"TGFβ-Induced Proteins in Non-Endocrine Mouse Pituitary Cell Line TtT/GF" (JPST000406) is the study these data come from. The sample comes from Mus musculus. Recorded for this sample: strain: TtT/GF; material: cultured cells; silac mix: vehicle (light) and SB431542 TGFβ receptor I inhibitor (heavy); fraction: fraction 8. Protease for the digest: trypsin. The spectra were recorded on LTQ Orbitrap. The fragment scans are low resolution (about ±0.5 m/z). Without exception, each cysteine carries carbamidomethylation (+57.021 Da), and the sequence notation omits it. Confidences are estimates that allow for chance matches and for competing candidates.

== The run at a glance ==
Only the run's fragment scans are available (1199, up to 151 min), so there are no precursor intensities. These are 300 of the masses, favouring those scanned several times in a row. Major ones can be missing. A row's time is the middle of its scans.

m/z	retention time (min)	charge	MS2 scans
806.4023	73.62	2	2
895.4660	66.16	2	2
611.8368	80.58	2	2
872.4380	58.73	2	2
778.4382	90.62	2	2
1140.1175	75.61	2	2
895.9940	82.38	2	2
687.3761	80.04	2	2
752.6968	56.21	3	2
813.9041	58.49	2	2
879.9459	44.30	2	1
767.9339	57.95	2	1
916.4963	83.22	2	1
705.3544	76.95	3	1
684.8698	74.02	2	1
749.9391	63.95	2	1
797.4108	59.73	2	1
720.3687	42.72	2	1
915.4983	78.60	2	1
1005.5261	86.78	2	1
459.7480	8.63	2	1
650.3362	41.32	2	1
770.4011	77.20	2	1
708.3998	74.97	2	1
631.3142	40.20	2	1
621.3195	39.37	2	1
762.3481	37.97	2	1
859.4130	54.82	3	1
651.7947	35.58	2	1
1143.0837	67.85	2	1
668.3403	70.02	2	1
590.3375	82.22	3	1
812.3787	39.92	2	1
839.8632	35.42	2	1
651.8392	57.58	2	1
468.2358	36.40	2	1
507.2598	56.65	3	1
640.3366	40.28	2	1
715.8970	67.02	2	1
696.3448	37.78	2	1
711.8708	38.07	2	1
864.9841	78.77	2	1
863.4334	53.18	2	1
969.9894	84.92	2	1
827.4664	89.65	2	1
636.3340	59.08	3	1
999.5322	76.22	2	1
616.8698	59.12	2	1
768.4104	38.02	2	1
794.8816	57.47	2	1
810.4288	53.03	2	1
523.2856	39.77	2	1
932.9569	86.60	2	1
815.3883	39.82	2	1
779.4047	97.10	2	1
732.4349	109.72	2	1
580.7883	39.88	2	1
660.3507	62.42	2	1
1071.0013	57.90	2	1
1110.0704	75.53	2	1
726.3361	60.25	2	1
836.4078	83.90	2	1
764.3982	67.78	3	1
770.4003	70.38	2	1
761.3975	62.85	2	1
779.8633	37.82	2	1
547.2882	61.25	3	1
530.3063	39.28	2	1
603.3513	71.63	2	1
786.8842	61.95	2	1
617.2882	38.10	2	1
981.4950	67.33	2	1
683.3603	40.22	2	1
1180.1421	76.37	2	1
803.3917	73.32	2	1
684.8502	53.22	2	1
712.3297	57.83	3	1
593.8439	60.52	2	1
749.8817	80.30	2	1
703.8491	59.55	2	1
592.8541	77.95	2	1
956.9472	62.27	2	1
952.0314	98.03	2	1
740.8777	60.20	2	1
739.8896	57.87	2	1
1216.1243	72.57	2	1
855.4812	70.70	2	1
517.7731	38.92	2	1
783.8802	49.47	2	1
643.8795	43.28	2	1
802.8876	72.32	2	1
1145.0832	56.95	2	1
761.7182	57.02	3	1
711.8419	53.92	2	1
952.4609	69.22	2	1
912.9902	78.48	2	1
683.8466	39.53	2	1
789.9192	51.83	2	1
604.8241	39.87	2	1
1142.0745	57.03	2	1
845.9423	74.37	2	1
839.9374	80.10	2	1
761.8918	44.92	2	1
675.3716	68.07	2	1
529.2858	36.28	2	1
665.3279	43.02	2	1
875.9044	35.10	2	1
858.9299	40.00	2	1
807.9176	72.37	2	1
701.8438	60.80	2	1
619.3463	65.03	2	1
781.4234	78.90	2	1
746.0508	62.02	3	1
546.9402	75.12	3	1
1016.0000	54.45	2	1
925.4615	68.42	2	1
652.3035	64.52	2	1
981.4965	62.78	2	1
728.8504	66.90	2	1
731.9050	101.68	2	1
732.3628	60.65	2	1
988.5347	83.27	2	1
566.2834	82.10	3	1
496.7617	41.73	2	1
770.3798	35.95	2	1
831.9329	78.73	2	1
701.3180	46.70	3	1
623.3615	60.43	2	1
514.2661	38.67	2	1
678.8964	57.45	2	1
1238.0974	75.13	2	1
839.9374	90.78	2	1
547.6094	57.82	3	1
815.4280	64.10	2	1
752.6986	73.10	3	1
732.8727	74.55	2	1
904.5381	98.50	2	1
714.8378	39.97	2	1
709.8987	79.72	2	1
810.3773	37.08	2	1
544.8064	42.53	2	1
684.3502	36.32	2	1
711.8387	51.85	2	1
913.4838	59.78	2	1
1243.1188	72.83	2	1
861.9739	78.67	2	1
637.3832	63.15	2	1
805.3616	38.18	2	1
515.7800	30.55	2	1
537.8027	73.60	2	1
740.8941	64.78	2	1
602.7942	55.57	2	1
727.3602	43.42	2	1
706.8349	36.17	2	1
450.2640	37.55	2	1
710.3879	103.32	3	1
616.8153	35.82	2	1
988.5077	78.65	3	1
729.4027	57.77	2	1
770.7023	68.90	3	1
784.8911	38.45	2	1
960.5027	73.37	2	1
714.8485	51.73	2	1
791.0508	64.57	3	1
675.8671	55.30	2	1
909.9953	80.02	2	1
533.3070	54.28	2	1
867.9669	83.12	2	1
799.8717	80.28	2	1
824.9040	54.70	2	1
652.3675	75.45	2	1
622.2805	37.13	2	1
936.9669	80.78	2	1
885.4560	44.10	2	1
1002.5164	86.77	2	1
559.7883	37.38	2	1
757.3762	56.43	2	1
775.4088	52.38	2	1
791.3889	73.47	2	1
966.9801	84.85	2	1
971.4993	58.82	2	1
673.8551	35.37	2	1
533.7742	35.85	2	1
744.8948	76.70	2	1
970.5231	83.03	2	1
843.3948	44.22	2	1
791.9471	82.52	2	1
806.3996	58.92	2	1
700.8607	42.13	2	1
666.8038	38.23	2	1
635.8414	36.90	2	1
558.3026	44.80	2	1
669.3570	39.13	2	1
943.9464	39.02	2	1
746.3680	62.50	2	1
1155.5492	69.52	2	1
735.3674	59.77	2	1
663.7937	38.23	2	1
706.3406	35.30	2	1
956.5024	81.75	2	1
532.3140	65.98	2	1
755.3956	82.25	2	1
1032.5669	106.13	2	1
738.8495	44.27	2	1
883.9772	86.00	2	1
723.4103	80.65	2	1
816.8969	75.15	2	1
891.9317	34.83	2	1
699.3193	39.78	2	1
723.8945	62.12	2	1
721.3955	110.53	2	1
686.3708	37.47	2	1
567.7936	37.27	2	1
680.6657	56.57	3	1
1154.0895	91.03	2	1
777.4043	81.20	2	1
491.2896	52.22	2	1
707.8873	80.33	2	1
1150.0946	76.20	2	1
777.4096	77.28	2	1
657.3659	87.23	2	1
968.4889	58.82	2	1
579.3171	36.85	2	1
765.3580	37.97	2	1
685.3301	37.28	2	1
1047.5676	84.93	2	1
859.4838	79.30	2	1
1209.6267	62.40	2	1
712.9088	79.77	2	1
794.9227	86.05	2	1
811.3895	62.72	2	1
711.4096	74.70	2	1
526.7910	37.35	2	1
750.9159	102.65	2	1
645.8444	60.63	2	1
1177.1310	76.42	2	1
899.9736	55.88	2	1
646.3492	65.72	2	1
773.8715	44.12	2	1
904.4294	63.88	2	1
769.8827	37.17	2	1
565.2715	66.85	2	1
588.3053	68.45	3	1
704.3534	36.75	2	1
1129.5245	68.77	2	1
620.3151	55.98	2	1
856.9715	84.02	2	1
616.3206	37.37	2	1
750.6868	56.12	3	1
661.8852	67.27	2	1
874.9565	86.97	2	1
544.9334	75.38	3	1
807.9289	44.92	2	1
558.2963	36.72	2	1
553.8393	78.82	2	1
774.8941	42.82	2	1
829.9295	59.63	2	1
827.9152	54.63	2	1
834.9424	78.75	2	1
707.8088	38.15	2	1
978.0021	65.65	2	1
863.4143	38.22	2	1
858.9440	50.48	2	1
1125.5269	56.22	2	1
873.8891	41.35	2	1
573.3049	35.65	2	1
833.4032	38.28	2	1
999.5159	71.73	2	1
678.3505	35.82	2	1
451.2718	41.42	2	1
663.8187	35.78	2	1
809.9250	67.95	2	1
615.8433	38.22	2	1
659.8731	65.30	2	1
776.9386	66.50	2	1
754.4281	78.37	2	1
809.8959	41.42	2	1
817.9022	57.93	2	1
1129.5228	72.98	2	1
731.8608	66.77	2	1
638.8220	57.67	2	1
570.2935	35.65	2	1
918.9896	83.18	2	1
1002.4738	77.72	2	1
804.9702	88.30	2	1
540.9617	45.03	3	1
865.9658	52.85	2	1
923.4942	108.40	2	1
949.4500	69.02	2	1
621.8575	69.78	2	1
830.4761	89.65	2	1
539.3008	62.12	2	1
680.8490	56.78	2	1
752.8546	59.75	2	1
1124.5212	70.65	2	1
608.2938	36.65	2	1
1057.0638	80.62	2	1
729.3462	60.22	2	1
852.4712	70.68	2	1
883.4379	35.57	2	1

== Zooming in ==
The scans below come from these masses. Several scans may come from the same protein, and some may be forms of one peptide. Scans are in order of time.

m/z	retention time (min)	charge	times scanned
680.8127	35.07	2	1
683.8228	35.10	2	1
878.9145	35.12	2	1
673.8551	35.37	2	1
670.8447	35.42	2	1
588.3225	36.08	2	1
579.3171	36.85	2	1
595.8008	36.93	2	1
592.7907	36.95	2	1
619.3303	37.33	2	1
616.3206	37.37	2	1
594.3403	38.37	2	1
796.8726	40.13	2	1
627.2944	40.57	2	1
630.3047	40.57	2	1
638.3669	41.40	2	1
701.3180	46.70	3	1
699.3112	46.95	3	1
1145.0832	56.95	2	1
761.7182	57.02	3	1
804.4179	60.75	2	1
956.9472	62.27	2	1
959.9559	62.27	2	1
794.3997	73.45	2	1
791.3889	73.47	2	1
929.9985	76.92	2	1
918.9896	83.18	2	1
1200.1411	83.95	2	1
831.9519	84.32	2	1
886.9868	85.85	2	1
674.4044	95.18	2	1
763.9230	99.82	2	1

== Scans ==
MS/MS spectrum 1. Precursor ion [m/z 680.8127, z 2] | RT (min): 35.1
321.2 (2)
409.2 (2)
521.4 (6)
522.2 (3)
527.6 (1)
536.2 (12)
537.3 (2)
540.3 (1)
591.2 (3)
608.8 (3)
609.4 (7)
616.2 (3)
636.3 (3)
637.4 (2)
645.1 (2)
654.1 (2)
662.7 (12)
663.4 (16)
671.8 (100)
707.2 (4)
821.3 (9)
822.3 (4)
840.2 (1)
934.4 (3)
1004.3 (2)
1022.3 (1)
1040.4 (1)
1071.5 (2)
Matches:
1. ECHLNADTVSSK: 99%
From: AP-2 complex subunit beta (Ap2b1, Q9DBG3)
Fragment ions: 321.2 [y3]; 521.4 [y5]; 536.2 [y10 2+]; 616.2 [y11 2+]; 671.8 [p-H2O 2+]; 821.3 [y8]; 840.2 [b7]; 934.4 [y9]; 1040.4 [b9]; 1071.5 [y10]

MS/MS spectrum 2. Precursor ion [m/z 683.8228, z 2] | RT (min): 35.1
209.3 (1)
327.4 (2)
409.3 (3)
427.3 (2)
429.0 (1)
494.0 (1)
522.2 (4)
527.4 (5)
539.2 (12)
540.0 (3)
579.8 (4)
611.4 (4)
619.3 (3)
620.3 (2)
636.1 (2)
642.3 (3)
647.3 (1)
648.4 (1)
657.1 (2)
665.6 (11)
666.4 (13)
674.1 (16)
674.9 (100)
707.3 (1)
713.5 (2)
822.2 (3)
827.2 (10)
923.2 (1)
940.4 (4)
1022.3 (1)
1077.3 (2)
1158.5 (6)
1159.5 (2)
Relative to scan 1, this peptide measures about 6.02 Da heavier. Moved by the same mass, divided by the ion's charge: that scan's y5 to 527.4, y8 to 827.2, y9 to 940.4, y10 2+ to 539.2, y11 2+ to 619.3.
Matches:
1. ECHLNADTVSSK[Label:13C(6)]: 99%
From: AP-2 complex subunit beta (Ap2b1, Q9DBG3)
Fragment ions: 522.2 [b4-H2O]; 527.4 [y5]; 539.2 [y10 2+]; 619.3 [y11 2+]; 642.3 [y6]; 674.9 [p-H2O 2+]; 822.2 [b7-H2O]; 827.2 [y8]; 940.4 [y9]

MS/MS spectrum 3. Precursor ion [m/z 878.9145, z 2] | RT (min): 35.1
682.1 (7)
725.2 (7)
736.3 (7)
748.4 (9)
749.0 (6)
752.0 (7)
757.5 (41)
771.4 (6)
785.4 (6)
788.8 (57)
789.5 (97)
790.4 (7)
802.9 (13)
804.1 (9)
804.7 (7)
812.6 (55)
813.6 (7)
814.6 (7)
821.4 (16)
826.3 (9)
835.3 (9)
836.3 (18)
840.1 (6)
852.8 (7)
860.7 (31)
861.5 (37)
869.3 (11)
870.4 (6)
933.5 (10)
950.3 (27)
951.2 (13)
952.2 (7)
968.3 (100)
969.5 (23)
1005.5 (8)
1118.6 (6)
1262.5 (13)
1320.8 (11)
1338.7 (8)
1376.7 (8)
Matches:
1. DQHNGSLTDPSSVHEK[Label:13C(6)]: 99%
From: Vacuole membrane protein 1 (Vmp1, Q99KU0)
Fragment ions: 748.4 [y14-H2O 2+]; 757.5 [y14 2+]; 771.4 [y7-H2O]; 789.5 [y7]; 790.4 [y7 iso1]; 802.9 [b15 2+]; 812.6 [y15-H2O 2+]; 821.4 [y15 2+]; 835.3 [b8-H2O]; 836.3 [b8-NH3]; 950.3 [b9-H2O]; 951.2 [b9-H2O iso1]; 968.3 [b9]; 969.5 [b9 iso1]; 1005.5 [y9]; 1118.6 [y10]; 1262.5 [y12]; 1338.7 [b13]; 1376.7 [y13]

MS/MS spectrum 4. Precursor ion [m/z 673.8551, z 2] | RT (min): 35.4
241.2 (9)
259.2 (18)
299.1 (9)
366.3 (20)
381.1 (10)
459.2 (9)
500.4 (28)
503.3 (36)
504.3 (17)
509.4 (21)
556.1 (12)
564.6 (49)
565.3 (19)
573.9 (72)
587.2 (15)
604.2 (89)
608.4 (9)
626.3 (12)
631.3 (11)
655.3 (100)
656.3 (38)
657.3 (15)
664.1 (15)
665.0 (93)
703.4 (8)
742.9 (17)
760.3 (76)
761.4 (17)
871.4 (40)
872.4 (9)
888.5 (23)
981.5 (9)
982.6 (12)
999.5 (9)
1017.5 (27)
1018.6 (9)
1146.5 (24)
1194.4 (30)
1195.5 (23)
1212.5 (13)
Matches:
1. SLEEQGVTHNVK[Label:13C(6)]: 99%
From: NEDD8 ultimate buster 1 (Nub1, P54729)
Fragment ions: 366.3 [y3]; 459.2 [b4]; 500.4 [y9-H2O 2+]; 503.3 [y4]; 509.4 [y9 2+]; 573.9 [y10 2+]; 587.2 [b5]; 604.2 [y5]; 626.3 [b6-H2O]; 665.0 [p-H2O 2+]; 703.4 [y6]; 760.3 [y7]; 761.4 [y7 iso1]; 888.5 [y8]; 981.5 [b9]; 999.5 [y9-H2O]; 1017.5 [y9]; 1018.6 [y9 iso1]; 1146.5 [y10]; 1194.4 [b11]; 1195.5 [b11 iso1]

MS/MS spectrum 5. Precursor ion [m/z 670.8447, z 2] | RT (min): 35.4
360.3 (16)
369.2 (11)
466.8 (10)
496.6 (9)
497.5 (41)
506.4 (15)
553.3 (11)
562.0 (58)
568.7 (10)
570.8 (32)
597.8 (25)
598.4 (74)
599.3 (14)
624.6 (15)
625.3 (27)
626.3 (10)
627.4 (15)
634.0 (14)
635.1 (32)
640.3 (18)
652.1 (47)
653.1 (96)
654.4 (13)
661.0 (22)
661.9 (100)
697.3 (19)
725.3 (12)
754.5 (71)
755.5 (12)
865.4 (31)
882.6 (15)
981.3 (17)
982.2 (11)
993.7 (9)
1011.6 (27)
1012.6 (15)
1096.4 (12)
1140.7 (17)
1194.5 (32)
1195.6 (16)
Relative to scan 4, this peptide measures about 6.02 Da lighter. Shared peaks include that scan's b11. Shifted by that mass: that scan's y3 to 360.3, y4 to 497.5, y5 to 598.4, y6 to 697.3, y7 to 754.5.
Matches:
1. SLEEQGVTHNVK: 99%
From: NEDD8 ultimate buster 1 (Nub1, P54729)
Fragment ions: 360.3 [y3]; 497.5 [y4]; 506.4 [y9 2+]; 570.8 [y10 2+]; 598.4 [y5]; 599.3 [y5 iso1]; 627.4 [b6-NH3 or y11 2+]; 661.9 [p-H2O 2+]; 697.3 [y6]; 725.3 [b7-H2O]; 754.5 [y7]; 755.5 [y7 iso1]; 882.6 [y8]; 1011.6 [y9]; 1012.6 [y9 iso1]; 1140.7 [y10]; 1194.5 [b11]; 1195.6 [b11 iso1]

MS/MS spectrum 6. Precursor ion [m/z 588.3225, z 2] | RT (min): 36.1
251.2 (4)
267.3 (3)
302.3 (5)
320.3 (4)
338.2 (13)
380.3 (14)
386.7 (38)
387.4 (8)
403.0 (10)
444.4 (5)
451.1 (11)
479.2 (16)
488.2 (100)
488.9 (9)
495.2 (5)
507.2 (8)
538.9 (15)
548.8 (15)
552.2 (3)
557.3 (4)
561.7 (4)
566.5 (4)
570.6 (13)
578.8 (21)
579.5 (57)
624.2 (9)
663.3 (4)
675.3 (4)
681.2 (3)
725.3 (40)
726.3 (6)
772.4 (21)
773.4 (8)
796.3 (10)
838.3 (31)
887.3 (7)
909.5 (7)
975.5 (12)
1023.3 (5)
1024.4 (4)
Matches:
1. VTHLTEDLNK[Label:13C(6)]: 99%
From: Early endosome antigen 1 (Eea1, Q8BL66)
Fragment ions: 267.3 [y2]; 320.3 [b3-H2O]; 338.2 [b3]; 380.3 [y3]; 451.1 [b4]; 479.2 [y8-H2O 2+]; 488.2 [y8 2+]; 495.2 [y4]; 538.9 [y9 2+]; 552.2 [b5]; 579.5 [p-H2O 2+]; 624.2 [y5]; 663.3 [b6-H2O]; 681.2 [b6]; 725.3 [y6]; 726.3 [y6 iso1]; 796.3 [b7]; 838.3 [y7]; 909.5 [b8]; 975.5 [y8]; 1023.3 [b9]

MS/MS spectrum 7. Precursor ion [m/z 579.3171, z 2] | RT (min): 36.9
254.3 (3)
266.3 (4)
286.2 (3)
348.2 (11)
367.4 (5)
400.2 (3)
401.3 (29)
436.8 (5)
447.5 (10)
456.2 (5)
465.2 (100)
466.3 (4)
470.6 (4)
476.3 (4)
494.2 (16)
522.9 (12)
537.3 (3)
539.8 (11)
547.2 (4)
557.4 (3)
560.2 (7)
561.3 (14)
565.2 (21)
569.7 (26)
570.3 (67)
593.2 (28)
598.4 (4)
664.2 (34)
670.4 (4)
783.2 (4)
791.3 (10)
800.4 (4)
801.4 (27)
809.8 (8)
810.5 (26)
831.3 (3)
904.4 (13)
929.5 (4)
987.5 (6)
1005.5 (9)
Matches:
1. LDGAHAPELTK[Label:13C(6)]: 99%
From: Glutaredoxin-3 (Glrx3, Q9CQM9)
Fragment ions: 254.3 [y2]; 286.2 [b3]; 367.4 [y3]; 401.3 [y7 2+]; 436.8 [y8 2+]; 456.2 [y9-H2O 2+]; 465.2 [y9 2+]; 476.3 [b5-H2O]; 494.2 [b5]; 522.9 [y10 2+]; 537.3 [a6]; 547.2 [b6-H2O]; 565.2 [b6]; 570.3 [p-H2O 2+]; 593.2 [y5]; 664.2 [y6]; 791.3 [b8]; 801.4 [y7]; 904.4 [b9]; 929.5 [y9]; 987.5 [b10-H2O]; 1005.5 [b10]

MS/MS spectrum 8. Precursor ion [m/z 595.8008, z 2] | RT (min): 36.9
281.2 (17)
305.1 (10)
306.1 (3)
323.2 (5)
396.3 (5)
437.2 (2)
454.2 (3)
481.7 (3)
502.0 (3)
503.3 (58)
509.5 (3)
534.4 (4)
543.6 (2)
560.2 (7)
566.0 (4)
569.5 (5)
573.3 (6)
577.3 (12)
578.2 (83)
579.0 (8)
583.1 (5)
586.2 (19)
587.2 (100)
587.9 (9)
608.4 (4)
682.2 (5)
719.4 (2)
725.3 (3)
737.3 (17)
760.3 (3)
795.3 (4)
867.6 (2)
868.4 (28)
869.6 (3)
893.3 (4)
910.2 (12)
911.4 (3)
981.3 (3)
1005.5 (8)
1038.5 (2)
Matches:
1. ANHMEVLDAGK[Label:13C(6)]: 99%
From: Purine nucleoside phosphorylase (Pnp, P23492)
Fragment ions: 281.2 [y3]; 305.1 [b3-H2O]; 323.2 [b3]; 396.3 [y4]; 437.2 [b4-NH3]; 454.2 [b4]; 503.3 [y9 2+]; 509.5 [y5]; 566.0 [b5-NH3]; 583.1 [b5]; 587.2 [p-H2O 2+]; 608.4 [y6]; 682.2 [b6]; 719.4 [y7-H2O]; 737.3 [y7]; 795.3 [b7]; 868.4 [y8]; 869.6 [y8 iso1]; 893.3 [b8-NH3]; 910.2 [b8]; 911.4 [b8 iso1]; 981.3 [b9]; 1005.5 [y9]; 1038.5 [b10]

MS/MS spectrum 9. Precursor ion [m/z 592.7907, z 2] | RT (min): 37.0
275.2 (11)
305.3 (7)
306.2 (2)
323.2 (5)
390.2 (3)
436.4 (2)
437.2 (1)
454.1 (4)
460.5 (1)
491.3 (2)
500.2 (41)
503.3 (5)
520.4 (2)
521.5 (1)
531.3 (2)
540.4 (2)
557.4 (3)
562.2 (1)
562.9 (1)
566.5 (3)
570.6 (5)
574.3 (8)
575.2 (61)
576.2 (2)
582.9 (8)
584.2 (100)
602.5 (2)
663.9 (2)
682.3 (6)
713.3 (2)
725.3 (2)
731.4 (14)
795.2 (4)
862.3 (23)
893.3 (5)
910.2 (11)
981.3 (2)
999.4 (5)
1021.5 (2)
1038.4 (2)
Compared with scan 8, this peptide measures about 6.02 Da lighter. Shared peaks include that scan's b3, b4, b5, b6, b7, b8 and b10. Moved by the same mass: that scan's y3 to 275.2, y4 to 390.2, y5 to 503.3, y7 to 731.4, y8 to 862.3.
Matches:
1. ANHMEVLDAGK: 99%
From: Purine nucleoside phosphorylase (Pnp, P23492)
Fragment ions: 275.2 [y3]; 305.3 [b3-H2O]; 323.2 [b3]; 390.2 [y4]; 454.1 [b4]; 500.2 [y9 2+]; 503.3 [y5]; 557.4 [y10 2+]; 582.9 [b5]; 584.2 [p-H2O 2+]; 682.3 [b6]; 713.3 [y7-H2O]; 731.4 [y7]; 795.2 [b7]; 862.3 [y8]; 893.3 [b8-NH3]; 910.2 [b8]; 999.4 [y9]; 1038.4 [b10]

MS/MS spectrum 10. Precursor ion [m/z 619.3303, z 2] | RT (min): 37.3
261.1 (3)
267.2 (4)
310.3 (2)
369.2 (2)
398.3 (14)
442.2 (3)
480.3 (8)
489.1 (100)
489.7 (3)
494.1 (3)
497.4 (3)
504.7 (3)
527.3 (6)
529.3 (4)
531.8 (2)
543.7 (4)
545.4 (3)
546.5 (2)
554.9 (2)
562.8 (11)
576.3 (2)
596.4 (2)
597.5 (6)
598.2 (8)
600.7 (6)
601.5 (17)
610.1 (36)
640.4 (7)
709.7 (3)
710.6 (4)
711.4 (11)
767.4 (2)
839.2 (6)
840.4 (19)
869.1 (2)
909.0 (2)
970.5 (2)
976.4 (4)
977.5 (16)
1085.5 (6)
Matches:
1. IFHELTQTDK[Label:13C(6)]: 99%
From: C-1-tetrahydrofolate synthase, cytoplasmic (Mthfd1, Q922D8)
Fragment ions: 261.1 [b2]; 369.2 [y3]; 398.3 [b3]; 489.1 [y8 2+]; 527.3 [b4]; 562.8 [y9 2+]; 598.2 [y5]; 610.1 [p-H2O 2+]; 640.4 [b5]; 711.4 [y6]; 840.4 [y7]; 970.5 [b8]; 977.5 [y8]; 1085.5 [b9]

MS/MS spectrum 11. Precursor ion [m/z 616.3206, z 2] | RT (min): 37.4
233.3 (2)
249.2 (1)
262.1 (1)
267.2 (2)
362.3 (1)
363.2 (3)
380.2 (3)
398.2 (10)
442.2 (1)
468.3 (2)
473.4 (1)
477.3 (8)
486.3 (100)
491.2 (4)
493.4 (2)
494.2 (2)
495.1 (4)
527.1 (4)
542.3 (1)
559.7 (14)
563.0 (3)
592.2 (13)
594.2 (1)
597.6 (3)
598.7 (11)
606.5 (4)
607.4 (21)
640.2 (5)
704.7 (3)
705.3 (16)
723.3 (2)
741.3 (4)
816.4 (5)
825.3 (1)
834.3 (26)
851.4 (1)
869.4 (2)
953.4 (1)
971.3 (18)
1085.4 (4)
Relative to scan 10, the neutral mass is about 6.02 Da lighter. Shared peaks include that scan's b3, b4, b5 and b9. Shifted by that mass: scan 10's y3 to 363.2, y5 to 592.2, y6 to 705.3, y7 to 834.3, y8 to 971.3.
Matches:
1. IFHELTQTDK: 99%
From: C-1-tetrahydrofolate synthase, cytoplasmic (Mthfd1, Q922D8)
Fragment ions: 262.1 [y2]; 363.2 [y3]; 380.2 [b3-H2O]; 398.2 [b3]; 477.3 [y8-H2O 2+ or b8-NH3 2+]; 486.3 [y8 2+]; 491.2 [y4]; 527.1 [b4]; 559.7 [y9 2+]; 592.2 [y5]; 607.4 [p-H2O 2+]; 640.2 [b5]; 705.3 [y6]; 723.3 [b6-H2O]; 741.3 [b6]; 816.4 [y7-H2O]; 834.3 [y7]; 869.4 [b7]; 971.3 [y8]; 1085.4 [b9]

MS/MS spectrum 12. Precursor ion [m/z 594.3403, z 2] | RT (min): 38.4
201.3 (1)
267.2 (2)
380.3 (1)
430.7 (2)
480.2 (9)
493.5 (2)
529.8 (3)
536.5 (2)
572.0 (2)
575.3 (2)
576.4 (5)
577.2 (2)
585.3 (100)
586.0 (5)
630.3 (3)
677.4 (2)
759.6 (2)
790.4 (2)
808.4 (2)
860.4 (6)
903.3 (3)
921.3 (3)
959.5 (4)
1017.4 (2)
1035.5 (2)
Matches:
1. EVVTEHLINK[Label:13C(6)]: 99%
From: Cullin-3 (Cul3, Q9JLV5)
Fragment ions: 267.2 [y2]; 480.2 [y8 2+]; 529.8 [y9 2+]; 585.3 [p-H2O 2+]; 630.3 [y5]; 677.4 [b6-H2O]; 759.6 [y6]; 790.4 [b7-H2O]; 808.4 [b7]; 860.4 [y7]; 903.3 [b8-H2O]; 921.3 [b8]; 959.5 [y8]; 1017.4 [b9-H2O]; 1035.5 [b9]

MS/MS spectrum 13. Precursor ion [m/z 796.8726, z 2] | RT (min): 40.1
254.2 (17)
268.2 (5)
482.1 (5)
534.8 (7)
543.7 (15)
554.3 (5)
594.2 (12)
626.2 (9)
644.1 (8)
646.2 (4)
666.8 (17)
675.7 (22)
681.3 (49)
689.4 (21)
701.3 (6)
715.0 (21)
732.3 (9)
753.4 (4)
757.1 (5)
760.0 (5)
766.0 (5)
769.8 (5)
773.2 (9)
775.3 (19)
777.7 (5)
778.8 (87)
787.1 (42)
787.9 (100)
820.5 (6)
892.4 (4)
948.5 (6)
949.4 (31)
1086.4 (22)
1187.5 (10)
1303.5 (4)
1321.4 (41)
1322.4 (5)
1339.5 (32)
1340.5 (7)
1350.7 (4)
Matches:
1. EIYTHFTCATDTK[Label:13C(6)]: 99%
From: Guanine nucleotide-binding protein G(i) subunit alpha-2 (Gnai2, P08752) (or a close relative)
Fragment ions: 254.2 [y2]; 534.8 [y9-H2O 2+]; 543.7 [y9 2+]; 594.2 [y10 2+]; 626.2 [b5-H2O]; 644.1 [b5]; 666.8 [y11-H2O 2+]; 675.7 [y11 2+]; 701.3 [y6]; 732.3 [y12 2+]; 773.2 [b6-H2O]; 787.9 [p-H2O 2+]; 892.4 [b7]; 949.4 [y8]; 1086.4 [y9]; 1187.5 [y10]; 1321.4 [b11-H2O]; 1322.4 [b11-H2O iso1]; 1339.5 [b11]; 1340.5 [b11 iso1]; 1350.7 [y11]

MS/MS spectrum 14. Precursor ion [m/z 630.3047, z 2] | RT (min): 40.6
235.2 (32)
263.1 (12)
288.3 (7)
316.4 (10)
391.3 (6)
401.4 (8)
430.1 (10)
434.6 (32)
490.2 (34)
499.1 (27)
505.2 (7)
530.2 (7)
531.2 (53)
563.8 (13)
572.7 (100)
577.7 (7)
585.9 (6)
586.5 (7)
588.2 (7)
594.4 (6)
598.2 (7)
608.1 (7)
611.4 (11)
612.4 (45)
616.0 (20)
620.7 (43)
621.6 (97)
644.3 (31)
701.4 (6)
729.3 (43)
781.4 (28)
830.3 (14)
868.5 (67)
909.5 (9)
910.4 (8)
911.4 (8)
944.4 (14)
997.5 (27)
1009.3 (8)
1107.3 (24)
Matches:
1. DFESHITNYK[Label:13C(6)]: 99%
From: Eukaryotic translation initiation factor 3 subunit C (Eif3c, Q8R1B4)
Fragment ions: 235.2 [a2]; 263.1 [b2]; 391.3 [y6 2+]; 430.1 [y3]; 434.6 [y7 2+]; 499.1 [y8 2+]; 531.2 [y4]; 563.8 [y9-H2O 2+]; 572.7 [y9 2+]; 588.2 [a5]; 598.2 [b5-H2O]; 621.6 [p-H2O 2+]; 644.3 [y5]; 701.4 [a6]; 729.3 [b6]; 781.4 [y6]; 830.3 [b7]; 868.5 [y7]; 944.4 [b8]; 997.5 [y8]; 1107.3 [b9]

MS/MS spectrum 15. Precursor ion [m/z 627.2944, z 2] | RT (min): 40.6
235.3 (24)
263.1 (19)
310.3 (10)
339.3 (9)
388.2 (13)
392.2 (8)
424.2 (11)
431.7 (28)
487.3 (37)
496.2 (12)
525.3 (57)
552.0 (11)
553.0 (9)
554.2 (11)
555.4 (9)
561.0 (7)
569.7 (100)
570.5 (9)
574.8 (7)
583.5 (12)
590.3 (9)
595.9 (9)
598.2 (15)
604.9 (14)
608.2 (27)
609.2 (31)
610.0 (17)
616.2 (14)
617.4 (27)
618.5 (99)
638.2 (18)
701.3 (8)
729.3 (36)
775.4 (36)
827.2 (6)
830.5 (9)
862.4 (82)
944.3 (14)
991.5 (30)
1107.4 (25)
Compared with scan 14, the neutral mass is about 6.02 Da lighter. The peaks in common include scan 14's b2, b6, b7, b8 and b9. Moved by the same mass, divided by the ion's charge: scan 14's y3 to 424.2, y4 to 525.3, y5 to 638.2, y6 to 775.4, y6 2+ to 388.2.
Matches:
1. DFESHITNYK: 99%
From: Eukaryotic translation initiation factor 3 subunit C (Eif3c, Q8R1B4)
Fragment ions: 263.1 [b2]; 310.3 [y2]; 388.2 [y6 2+]; 392.2 [b3]; 424.2 [y3]; 431.7 [y7 2+]; 487.3 [y8-H2O 2+]; 496.2 [y8 2+]; 525.3 [y4]; 554.2 [b9 2+]; 569.7 [y9 2+]; 598.2 [b5-H2O]; 616.2 [b5]; 618.5 [p-H2O 2+]; 638.2 [y5]; 701.3 [a6]; 729.3 [b6]; 775.4 [y6]; 830.5 [b7]; 862.4 [y7]; 944.3 [b8]; 991.5 [y8]; 1107.4 [b9]

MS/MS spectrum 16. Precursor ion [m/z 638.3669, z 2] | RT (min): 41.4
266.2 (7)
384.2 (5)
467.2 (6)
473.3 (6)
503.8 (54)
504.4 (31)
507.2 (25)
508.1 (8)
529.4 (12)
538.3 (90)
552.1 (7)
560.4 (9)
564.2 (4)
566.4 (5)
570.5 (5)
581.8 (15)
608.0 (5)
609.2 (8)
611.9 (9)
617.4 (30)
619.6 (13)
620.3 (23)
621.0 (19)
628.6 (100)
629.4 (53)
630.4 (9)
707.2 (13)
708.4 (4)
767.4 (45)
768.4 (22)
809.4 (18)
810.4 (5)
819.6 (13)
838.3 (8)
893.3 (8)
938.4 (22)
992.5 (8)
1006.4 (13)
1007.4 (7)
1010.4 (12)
Matches:
1. LSHETVTIELK[Label:13C(6)]: 99%
From: Small nuclear ribonucleoprotein Sm D1 (Snrpd1, P62315)
Fragment ions: 266.2 [y2]; 467.2 [b4]; 529.4 [y9-H2O 2+]; 538.3 [y9 2+]; 581.8 [y10 2+]; 609.2 [y5]; 809.4 [y7]; 810.4 [y7 iso1]; 938.4 [y8]; 992.5 [b9-H2O]; 1010.4 [b9]

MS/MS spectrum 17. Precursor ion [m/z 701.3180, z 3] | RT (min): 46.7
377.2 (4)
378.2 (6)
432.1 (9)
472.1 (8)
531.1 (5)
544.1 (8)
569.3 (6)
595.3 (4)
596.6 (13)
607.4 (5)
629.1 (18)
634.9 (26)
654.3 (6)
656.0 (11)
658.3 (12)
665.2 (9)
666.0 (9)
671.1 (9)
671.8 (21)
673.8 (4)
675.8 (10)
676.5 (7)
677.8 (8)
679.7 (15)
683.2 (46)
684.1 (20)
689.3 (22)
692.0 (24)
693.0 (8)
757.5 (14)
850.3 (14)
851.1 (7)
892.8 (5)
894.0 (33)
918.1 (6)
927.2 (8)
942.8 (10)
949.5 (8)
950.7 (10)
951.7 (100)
Matches:
1. AEDSGEYHCVYHFVSAPK[Label:13C(6)]: 99%
From: Neuroplastin (Nptn, P97300)
Fragment ions: 596.6 [y15 3+]; 607.4 [y10 2+]; 634.9 [y16 3+]; 654.3 [y6]; 675.8 [y11 2+]; 677.8 [y17 3+]; 757.5 [y12 2+]; 850.3 [y14 2+]; 894.0 [y15 2+]; 927.2 [b16 2+]; 951.7 [y16 2+]

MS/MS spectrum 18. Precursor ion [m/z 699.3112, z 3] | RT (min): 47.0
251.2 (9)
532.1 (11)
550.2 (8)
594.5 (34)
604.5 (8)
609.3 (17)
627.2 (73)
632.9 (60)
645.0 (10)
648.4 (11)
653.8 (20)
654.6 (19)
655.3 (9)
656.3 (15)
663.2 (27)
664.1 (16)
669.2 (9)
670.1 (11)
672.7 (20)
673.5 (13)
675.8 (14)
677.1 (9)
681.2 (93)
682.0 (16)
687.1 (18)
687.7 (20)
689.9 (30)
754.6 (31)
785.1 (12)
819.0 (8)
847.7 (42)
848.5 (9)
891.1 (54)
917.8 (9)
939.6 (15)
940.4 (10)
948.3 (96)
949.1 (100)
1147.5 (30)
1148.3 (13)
Relative to scan 17, the neutral mass is about 6.02 Da lighter. Moved by the same mass, divided by the ion's charge: scan 17's y6 to 648.4, y10 2+ to 604.5, y11 2+ to 672.7, y12 2+ to 754.6, y14 2+ to 847.7.
Matches:
1. AEDSGEYHCVYHFVSAPK: 99%
From: Neuroplastin (Nptn, P97300)
Fragment ions: 251.2 [y5 2+]; 594.5 [y15 3+]; 604.5 [y10 2+]; 632.9 [y16 3+]; 648.4 [y6]; 656.3 [b11 2+]; 672.7 [y11 2+]; 675.8 [y17 3+]; 754.6 [y12 2+]; 819.0 [y13 2+]; 847.7 [y14 2+]; 891.1 [y15 2+]; 939.6 [y16-H2O 2+]; 948.3 [y8 or y16 2+]

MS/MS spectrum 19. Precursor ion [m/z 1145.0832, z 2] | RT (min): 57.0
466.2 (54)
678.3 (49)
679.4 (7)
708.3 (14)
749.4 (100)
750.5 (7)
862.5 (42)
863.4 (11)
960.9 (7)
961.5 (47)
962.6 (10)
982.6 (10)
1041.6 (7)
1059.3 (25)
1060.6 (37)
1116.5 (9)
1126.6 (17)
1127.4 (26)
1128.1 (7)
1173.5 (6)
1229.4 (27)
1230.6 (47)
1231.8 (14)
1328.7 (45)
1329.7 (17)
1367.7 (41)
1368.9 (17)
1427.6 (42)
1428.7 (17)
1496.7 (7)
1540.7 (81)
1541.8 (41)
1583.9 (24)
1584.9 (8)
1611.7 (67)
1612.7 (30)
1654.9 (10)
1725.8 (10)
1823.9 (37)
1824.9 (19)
Matches:
1. SGYQQAASEHGLVVIAPDTSPR[Label:13C(6)]: 99%
From: S-formylglutathione hydrolase (Esd, Q9R0P3)
Fragment ions: 466.2 [y4]; 678.3 [y6]; 679.4 [y6 iso1]; 749.4 [y7]; 750.5 [y7 iso1]; 862.5 [y8]; 961.5 [y9]; 962.6 [y9 iso1]; 982.6 [y19-H2O 2+]; 1041.6 [b10-H2O]; 1059.3 [b10]; 1060.6 [y10]; 1116.5 [b11]; 1173.5 [y11]; 1229.4 [b12]; 1230.6 [y12]; 1231.8 [y12 iso1]; 1328.7 [b13]; 1329.7 [b13 iso1]; 1367.7 [y13]; 1427.6 [b14]; 1428.7 [b14 iso1]; 1496.7 [y14]; 1540.7 [b15]; 1541.8 [b15 iso1]; 1583.9 [y15]; 1584.9 [y15 iso1]; 1611.7 [b16]; 1612.7 [b16 iso1]; 1654.9 [y16]; 1725.8 [y17]; 1823.9 [b18]; 1824.9 [b18 iso1]

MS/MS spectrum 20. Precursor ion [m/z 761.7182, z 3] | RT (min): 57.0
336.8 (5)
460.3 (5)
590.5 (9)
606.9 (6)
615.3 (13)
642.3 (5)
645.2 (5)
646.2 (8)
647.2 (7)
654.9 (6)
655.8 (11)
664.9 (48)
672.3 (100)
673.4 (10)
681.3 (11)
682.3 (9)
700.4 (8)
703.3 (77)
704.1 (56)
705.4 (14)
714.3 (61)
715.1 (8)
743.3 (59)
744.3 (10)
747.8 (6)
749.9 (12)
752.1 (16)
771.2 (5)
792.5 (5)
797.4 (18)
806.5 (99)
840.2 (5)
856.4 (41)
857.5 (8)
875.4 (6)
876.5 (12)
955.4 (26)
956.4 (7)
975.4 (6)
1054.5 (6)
Compared with scan 19, the neutral mass is about 6.02 Da lighter. Shifted by that mass: that scan's y4 to 460.3, y6 to 672.3, y7 to 743.3, y8 to 856.4, y9 to 955.4.
Matches:
1. SGYQQAASEHGLVVIAPDTSPR: 90%
From: S-formylglutathione hydrolase (Esd, Q9R0P3)
Fragment ions: 336.8 [y6 2+]; 460.3 [y4]; 615.3 [b12 2+]; 655.8 [b13-H2O 2+]; 664.9 [b13 2+]; 672.3 [y6]; 673.4 [y6 iso1]; 681.3 [y13 2+]; 705.4 [b14-H2O 2+]; 714.3 [b14 2+]; 743.3 [y7]; 744.3 [y7 iso1]; 771.2 [b15 2+]; 797.4 [b16-H2O 2+]; 806.5 [b16 2+]; 856.4 [y8]; 857.5 [y8 iso1]; 955.4 [y9]; 956.4 [y9 iso1]; 1054.5 [y10]

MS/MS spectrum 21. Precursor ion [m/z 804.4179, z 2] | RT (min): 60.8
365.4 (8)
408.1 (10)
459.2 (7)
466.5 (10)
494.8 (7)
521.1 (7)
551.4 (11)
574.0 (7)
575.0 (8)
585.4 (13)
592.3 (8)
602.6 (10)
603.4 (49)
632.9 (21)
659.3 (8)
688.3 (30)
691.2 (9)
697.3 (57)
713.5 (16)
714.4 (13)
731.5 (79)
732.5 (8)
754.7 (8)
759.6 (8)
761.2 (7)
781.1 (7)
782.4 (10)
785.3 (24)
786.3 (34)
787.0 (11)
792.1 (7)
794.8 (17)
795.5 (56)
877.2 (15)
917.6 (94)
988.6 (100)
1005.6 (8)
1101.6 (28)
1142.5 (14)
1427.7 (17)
Matches:
1. VDEYLAWQHTALR[Label:13C(6)]: 99%
From: glutathione transferase (Gm20441, G3UYJ7)
Fragment ions: 365.4 [y3]; 459.2 [y7 2+]; 466.5 [y4]; 494.8 [y8 2+]; 551.4 [y9 2+]; 585.4 [y5-H2O]; 592.3 [a5]; 603.4 [y5]; 632.9 [y10 2+]; 691.2 [b6]; 697.3 [y11 2+]; 713.5 [y6-H2O]; 731.5 [y6]; 732.5 [y6 iso1]; 795.5 [p-H2O 2+]; 917.6 [y7]; 988.6 [y8]; 1005.6 [b8]; 1101.6 [y9]; 1142.5 [b9]; 1427.7 [b12]

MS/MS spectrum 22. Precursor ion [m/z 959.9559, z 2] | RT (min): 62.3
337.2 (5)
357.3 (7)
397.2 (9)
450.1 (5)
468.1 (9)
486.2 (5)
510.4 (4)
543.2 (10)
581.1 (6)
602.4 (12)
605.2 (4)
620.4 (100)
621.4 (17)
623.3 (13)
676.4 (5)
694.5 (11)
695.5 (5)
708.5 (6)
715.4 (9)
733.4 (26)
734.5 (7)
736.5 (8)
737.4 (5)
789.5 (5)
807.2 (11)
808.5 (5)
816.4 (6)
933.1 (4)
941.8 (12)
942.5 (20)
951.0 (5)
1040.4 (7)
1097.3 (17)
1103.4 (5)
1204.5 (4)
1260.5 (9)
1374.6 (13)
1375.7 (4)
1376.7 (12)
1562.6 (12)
Matches:
1. IGNFLNYGSHTGDADGFK[Label:13C(6)]: 90%
From: Inverted formin-2 (Inf2, Q0GNC1)
Fragment ions: 357.3 [y3]; 468.1 [y9-H2O 2+]; 543.2 [y5]; 715.4 [y7]; 816.4 [y8]; 951.0 [p-H2O 2+]; 1040.4 [y10]; 1097.3 [y11]; 1103.4 [b10]; 1204.5 [b11]; 1260.5 [y12]; 1374.6 [y13]; 1375.7 [y13 iso1]; 1376.7 [b13]; 1562.6 [b15]

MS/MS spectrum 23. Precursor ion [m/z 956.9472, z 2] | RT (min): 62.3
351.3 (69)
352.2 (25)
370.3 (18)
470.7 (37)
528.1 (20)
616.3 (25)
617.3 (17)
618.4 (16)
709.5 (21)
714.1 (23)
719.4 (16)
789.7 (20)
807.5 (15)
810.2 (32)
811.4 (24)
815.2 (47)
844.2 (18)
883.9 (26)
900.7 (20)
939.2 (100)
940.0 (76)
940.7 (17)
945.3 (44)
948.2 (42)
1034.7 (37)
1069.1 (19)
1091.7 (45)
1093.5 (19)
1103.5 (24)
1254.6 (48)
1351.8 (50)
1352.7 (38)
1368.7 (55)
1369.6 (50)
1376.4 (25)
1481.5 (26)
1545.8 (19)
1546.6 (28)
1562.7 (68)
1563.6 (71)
Compared with scan 22, this peptide measures about 6.02 Da lighter. Shared peaks include that scan's b10 and b15. Moved by the same mass: that scan's y3 to 351.3, y7 to 709.5, y8 to 810.2, y10 to 1034.7, y11 to 1091.7.
Matches:
1. IGNFLNYGSHTGDADGFK: 99%
From: Inverted formin-2 (Inf2, Q0GNC1)
Fragment ions: 351.3 [y3]; 709.5 [y7]; 810.2 [y8]; 815.2 [y15 2+]; 883.9 [b17 2+]; 900.7 [y17 2+]; 948.2 [p-H2O 2+]; 1034.7 [y10]; 1091.7 [y11]; 1103.5 [b10]; 1254.6 [y12]; 1368.7 [y13]; 1369.6 [y13 iso1]; 1481.5 [y14]; 1545.8 [b15-NH3]; 1562.7 [b15]; 1563.6 [b15 iso1]

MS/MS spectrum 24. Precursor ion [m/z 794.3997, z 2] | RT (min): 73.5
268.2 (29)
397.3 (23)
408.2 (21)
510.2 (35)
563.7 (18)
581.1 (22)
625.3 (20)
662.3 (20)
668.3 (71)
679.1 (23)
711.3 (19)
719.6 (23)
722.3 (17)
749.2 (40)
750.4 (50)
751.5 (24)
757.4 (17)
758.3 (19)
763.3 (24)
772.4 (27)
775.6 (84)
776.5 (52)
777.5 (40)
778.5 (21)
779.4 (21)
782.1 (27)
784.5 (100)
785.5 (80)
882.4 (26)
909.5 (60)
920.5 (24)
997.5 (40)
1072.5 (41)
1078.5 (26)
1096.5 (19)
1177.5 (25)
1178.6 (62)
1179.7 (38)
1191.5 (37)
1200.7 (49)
Matches:
1. CGGIQYLQSAIESR[Label:13C(6)]: 99%
From: Unconventional myosin-VI (Myo6, Q64331)
Fragment ions: 268.2 [y2]; 397.3 [y3]; 510.2 [y4]; 581.1 [y5]; 662.3 [b6-NH3]; 668.3 [y6]; 679.1 [b6]; 909.5 [y8]; 920.5 [b8]; 1072.5 [y9]; 1078.5 [b10]; 1191.5 [b11]; 1200.7 [y10]

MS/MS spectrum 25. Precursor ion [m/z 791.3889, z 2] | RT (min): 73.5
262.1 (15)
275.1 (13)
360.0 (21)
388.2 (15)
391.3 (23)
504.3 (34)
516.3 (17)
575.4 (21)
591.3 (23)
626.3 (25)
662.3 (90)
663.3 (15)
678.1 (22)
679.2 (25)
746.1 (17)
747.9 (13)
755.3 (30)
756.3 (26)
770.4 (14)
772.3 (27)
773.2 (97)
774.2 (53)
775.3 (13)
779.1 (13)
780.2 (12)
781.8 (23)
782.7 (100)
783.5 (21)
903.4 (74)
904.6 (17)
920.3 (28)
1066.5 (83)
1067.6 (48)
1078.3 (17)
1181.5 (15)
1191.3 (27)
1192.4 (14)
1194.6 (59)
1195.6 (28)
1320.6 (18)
Compared with scan 24, the neutral mass is about 6.02 Da lighter. Recurring here: scan 24's b6, b8 and b10. Shifted by that mass: scan 24's y2 to 262.1, y3 to 391.3, y4 to 504.3, y5 to 575.4, y6 to 662.3.
Matches:
1. CGGIQYLQSAIESR: 99%
From: Unconventional myosin-VI (Myo6, Q64331)
Fragment ions: 262.1 [y2]; 275.1 [b3]; 360.0 [a4]; 388.2 [b4]; 391.3 [y3]; 504.3 [y4]; 516.3 [b5]; 575.4 [y5]; 662.3 [y6]; 663.3 [y6 iso1]; 679.2 [b6]; 772.3 [y7-H2O]; 782.7 [p-H2O 2+]; 903.4 [y8]; 904.6 [y8 iso1]; 920.3 [b8]; 1066.5 [y9]; 1067.6 [y9 iso1]; 1078.3 [b10]; 1194.6 [y10]; 1195.6 [y10 iso1]; 1320.6 [b12]

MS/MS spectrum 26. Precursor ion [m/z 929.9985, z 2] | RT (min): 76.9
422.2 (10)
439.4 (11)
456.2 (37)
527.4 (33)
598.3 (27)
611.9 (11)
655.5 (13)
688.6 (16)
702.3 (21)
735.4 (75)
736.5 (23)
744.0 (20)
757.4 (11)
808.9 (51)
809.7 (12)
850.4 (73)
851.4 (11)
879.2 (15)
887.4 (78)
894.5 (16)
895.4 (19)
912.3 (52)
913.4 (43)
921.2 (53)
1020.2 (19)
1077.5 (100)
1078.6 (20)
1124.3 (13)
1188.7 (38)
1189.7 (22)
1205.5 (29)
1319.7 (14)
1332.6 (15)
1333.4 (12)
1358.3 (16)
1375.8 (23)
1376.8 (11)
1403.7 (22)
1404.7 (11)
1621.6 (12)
Matches:
1. LELQGIQGAVDHAAAFGR[Label:13C(6)]: 99%
From: Glyoxalase domain-containing protein 4 (Glod4, Q9CPV4)
Fragment ions: 439.4 [y4-NH3]; 456.2 [y4]; 527.4 [y5]; 598.3 [y6]; 688.6 [y14 2+]; 702.3 [b14 2+]; 735.4 [y7]; 736.5 [y7 iso1]; 808.9 [y16 2+]; 850.4 [y8]; 851.4 [y8 iso1]; 921.2 [p-H2O 2+]; 1077.5 [y11]; 1078.6 [y11 iso1]; 1205.5 [y12]; 1332.6 [b13]; 1375.8 [y14]; 1376.8 [y14 iso1]; 1403.7 [b14]; 1404.7 [b14 iso1]; 1621.6 [b16]

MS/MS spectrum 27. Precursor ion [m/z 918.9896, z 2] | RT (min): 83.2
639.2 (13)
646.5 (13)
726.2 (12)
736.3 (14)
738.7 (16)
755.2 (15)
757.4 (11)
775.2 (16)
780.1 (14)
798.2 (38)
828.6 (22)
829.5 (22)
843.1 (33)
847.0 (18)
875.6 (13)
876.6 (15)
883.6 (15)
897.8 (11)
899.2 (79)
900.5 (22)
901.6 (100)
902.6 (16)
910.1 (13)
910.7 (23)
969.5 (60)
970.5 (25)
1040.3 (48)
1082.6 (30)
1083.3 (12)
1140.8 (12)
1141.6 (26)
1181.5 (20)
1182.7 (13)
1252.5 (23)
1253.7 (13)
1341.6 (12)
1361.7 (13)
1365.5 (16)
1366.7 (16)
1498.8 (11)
Matches:
1. NEEVLAVLGHELGHWK[Label:13C(6)]: 99%
From: CAAX prenyl protease 1 homolog (Zmpste24, Q80W54)
Fragment ions: 639.2 [b6-NH3]; 755.2 [b7]; 757.4 [y6-H2O]; 775.2 [y6]; 843.1 [b15 2+]; 910.1 [p-H2O 2+]; 969.5 [y8]; 970.5 [y8 iso1]; 1082.6 [y9]; 1181.5 [y10]; 1252.5 [y11]; 1253.7 [y11 iso1]; 1361.7 [b13]; 1365.5 [y12]; 1366.7 [y12 iso1]; 1498.8 [b14]

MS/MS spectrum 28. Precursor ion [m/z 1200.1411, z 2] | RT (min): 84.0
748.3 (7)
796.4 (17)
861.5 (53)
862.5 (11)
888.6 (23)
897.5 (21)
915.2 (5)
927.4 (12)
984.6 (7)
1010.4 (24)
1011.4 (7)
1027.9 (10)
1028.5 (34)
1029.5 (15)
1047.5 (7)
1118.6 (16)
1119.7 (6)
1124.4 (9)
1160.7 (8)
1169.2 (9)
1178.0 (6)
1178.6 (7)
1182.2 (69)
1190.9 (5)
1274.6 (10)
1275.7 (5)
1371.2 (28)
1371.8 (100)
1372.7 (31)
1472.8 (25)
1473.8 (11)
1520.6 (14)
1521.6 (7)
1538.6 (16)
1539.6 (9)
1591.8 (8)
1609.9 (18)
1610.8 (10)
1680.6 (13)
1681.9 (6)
Matches:
1. LTLYDIAHTPGVAADLSHIETR[Label:13C(6)]: 99%
From: Malate dehydrogenase, mitochondrial (Mdh2, P08249)
Fragment ions: 748.3 [y6]; 796.4 [y15-H2O 2+]; 861.5 [y7]; 862.5 [y7 iso1]; 888.6 [y17-H2O 2+]; 897.5 [y17 2+]; 927.4 [b8]; 1010.4 [b9-H2O]; 1011.4 [b9-H2O iso1]; 1028.5 [b9]; 1029.5 [b9 iso1]; 1047.5 [y9]; 1118.6 [y10]; 1119.7 [y10 iso1]; 1274.6 [y12]; 1275.7 [y12 iso1]; 1371.8 [y13]; 1372.7 [y13 iso1]; 1472.8 [y14]; 1473.8 [y14 iso1]; 1538.6 [b15]; 1539.6 [b15 iso1]; 1591.8 [y15-H2O]; 1609.9 [y15]; 1610.8 [y15 iso1]; 1680.6 [y16]

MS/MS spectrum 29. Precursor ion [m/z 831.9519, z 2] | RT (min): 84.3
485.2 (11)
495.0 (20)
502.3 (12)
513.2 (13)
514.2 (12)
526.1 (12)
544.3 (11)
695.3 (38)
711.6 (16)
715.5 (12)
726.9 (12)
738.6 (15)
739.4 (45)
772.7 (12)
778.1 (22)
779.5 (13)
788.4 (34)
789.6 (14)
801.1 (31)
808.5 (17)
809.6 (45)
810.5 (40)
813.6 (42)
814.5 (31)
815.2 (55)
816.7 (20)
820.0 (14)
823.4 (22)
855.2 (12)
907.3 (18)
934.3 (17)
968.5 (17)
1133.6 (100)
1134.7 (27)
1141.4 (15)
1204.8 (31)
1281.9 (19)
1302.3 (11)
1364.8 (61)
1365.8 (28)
Matches:
1. NALCAPEVISLINSR[Label:13C(6)]: 99%
From: FAS-associated factor 2 (Faf2, Q3TDN2)
Fragment ions: 502.3 [a5]; 513.2 [b5-NH3]; 695.3 [y6]; 739.4 [y13 2+]; 808.5 [y7]; 855.2 [b8]; 907.3 [y8]; 968.5 [b9]; 1133.6 [y10]; 1134.7 [y10 iso1]; 1204.8 [y11]; 1281.9 [b12]; 1364.8 [y12]; 1365.8 [y12 iso1]

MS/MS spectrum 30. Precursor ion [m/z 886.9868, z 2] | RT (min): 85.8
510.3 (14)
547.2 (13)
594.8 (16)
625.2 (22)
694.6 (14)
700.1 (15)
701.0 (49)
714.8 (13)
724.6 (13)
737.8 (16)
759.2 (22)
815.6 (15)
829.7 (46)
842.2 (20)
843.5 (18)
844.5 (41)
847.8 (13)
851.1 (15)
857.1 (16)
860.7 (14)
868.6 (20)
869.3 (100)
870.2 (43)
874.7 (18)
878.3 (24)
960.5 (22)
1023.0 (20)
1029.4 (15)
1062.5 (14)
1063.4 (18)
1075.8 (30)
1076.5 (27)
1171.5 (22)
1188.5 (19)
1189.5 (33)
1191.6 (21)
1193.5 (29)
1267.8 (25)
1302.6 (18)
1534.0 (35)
Matches:
1. AWDVLLDHIQSAALSK[Label:13C(6)]: 99%
From: Protein MON2 homolog (Mon2, Q80TL7)
Fragment ions: 594.8 [y11 2+]; 701.0 [y13 2+]; 878.3 [p-H2O 2+]; 960.5 [y9]; 1063.4 [b9]; 1075.8 [y10]; 1171.5 [y11-NH3]; 1188.5 [y11]; 1191.6 [b10]; 1534.0 [b14]

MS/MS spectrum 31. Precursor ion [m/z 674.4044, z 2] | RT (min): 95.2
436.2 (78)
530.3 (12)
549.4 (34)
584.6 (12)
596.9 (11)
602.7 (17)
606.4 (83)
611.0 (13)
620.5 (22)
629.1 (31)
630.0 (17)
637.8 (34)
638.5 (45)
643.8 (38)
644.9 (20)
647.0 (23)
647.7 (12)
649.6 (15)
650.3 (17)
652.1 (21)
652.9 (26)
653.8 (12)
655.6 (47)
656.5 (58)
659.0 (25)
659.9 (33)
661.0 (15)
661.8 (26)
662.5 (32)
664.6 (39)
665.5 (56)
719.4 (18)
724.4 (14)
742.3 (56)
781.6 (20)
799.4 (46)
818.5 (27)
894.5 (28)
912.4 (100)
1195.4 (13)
Matches:
1. TSDLIVLGLPWK[Label:13C(6)]: 99%
From: TAR DNA-binding protein 43 (Tardbp, Q921F2)
Fragment ions: 436.2 [y3]; 530.3 [b5]; 549.4 [y4]; 606.4 [y5]; 629.1 [b6]; 665.5 [p-H2O 2+]; 719.4 [y6]; 724.4 [b7-H2O]; 742.3 [b7]; 799.4 [b8]; 818.5 [y7]; 894.5 [b9-H2O]; 912.4 [b9]; 1195.4 [b11]

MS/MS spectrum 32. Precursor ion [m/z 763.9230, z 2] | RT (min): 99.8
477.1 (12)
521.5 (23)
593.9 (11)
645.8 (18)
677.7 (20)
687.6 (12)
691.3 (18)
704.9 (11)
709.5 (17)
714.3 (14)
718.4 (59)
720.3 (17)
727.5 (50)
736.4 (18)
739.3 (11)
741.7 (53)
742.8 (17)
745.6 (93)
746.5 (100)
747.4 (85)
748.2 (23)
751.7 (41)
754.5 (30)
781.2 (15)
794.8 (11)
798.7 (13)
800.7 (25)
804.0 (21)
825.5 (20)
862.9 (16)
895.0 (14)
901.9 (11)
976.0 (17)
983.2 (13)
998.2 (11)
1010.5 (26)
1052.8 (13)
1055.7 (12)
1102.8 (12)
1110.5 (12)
Matches: unidentified

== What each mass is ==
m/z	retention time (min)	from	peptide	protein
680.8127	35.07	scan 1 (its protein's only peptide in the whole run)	ECHLNADTVSSK	Ap2b1 (rests on one peptide)
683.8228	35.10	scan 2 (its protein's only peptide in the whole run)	ECHLNADTVSSK[Label:13C(6)]	Ap2b1 (rests on one peptide)
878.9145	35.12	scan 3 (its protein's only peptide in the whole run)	DQHNGSLTDPSSVHEK[Label:13C(6)]	Vmp1 (rests on one peptide)
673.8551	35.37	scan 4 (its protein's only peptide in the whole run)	SLEEQGVTHNVK[Label:13C(6)]	Nub1 (rests on one peptide)
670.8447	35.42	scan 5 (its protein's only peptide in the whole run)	SLEEQGVTHNVK	Nub1 (rests on one peptide)
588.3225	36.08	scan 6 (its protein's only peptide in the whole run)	VTHLTEDLNK[Label:13C(6)]	Eea1 (rests on one peptide)
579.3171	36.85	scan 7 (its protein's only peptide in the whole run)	LDGAHAPELTK[Label:13C(6)]	Glrx3 (rests on one peptide)
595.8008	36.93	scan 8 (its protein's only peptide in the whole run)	ANHMEVLDAGK[Label:13C(6)]	Pnp (rests on one peptide)
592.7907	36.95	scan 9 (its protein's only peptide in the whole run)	ANHMEVLDAGK	Pnp (rests on one peptide)
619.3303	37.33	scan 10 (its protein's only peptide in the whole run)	IFHELTQTDK[Label:13C(6)]	Mthfd1 (rests on one peptide)
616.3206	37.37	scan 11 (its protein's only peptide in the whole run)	IFHELTQTDK	Mthfd1 (rests on one peptide)
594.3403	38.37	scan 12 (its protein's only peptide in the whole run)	EVVTEHLINK[Label:13C(6)]	Cul3 (rests on one peptide)
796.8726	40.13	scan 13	EIYTHFTCATDTK[Label:13C(6)]	Gnai2 (or a close relative)
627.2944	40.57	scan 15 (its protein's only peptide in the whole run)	DFESHITNYK	Eif3c (rests on one peptide)
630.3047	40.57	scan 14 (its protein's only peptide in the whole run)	DFESHITNYK[Label:13C(6)]	Eif3c (rests on one peptide)
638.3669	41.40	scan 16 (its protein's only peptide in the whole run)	LSHETVTIELK[Label:13C(6)]	Snrpd1 (rests on one peptide)
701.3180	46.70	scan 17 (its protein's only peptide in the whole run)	AEDSGEYHCVYHFVSAPK[Label:13C(6)]	Nptn (rests on one peptide)
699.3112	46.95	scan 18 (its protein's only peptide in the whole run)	AEDSGEYHCVYHFVSAPK	Nptn (rests on one peptide)
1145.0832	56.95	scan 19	SGYQQAASEHGLVVIAPDTSPR[Label:13C(6)]	Esd
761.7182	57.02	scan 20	SGYQQAASEHGLVVIAPDTSPR	Esd
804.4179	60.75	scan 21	VDEYLAWQHTALR[Label:13C(6)]	glutathione transferase (G3UYJ7)
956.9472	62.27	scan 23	IGNFLNYGSHTGDADGFK	Inf2
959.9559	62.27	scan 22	IGNFLNYGSHTGDADGFK[Label:13C(6)]	Inf2
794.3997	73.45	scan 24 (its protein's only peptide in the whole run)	CGGIQYLQSAIESR[Label:13C(6)]	Myo6 (rests on one peptide)
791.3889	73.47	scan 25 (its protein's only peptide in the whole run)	CGGIQYLQSAIESR	Myo6 (rests on one peptide)
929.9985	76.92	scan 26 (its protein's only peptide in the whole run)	LELQGIQGAVDHAAAFGR[Label:13C(6)]	Glod4 (rests on one peptide)
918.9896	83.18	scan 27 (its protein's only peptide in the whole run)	NEEVLAVLGHELGHWK[Label:13C(6)]	Zmpste24 (rests on one peptide)
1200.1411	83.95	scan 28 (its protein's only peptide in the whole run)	LTLYDIAHTPGVAADLSHIETR[Label:13C(6)]	Mdh2 (rests on one peptide)
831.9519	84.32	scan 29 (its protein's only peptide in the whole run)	NALCAPEVISLINSR[Label:13C(6)]	Faf2 (rests on one peptide)
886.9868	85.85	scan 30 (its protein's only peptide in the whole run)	AWDVLLDHIQSAALSK[Label:13C(6)]	Mon2 (rests on one peptide)
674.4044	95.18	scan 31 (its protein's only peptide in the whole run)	TSDLIVLGLPWK[Label:13C(6)]	Tardbp (rests on one peptide)
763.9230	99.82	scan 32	unlabelled	-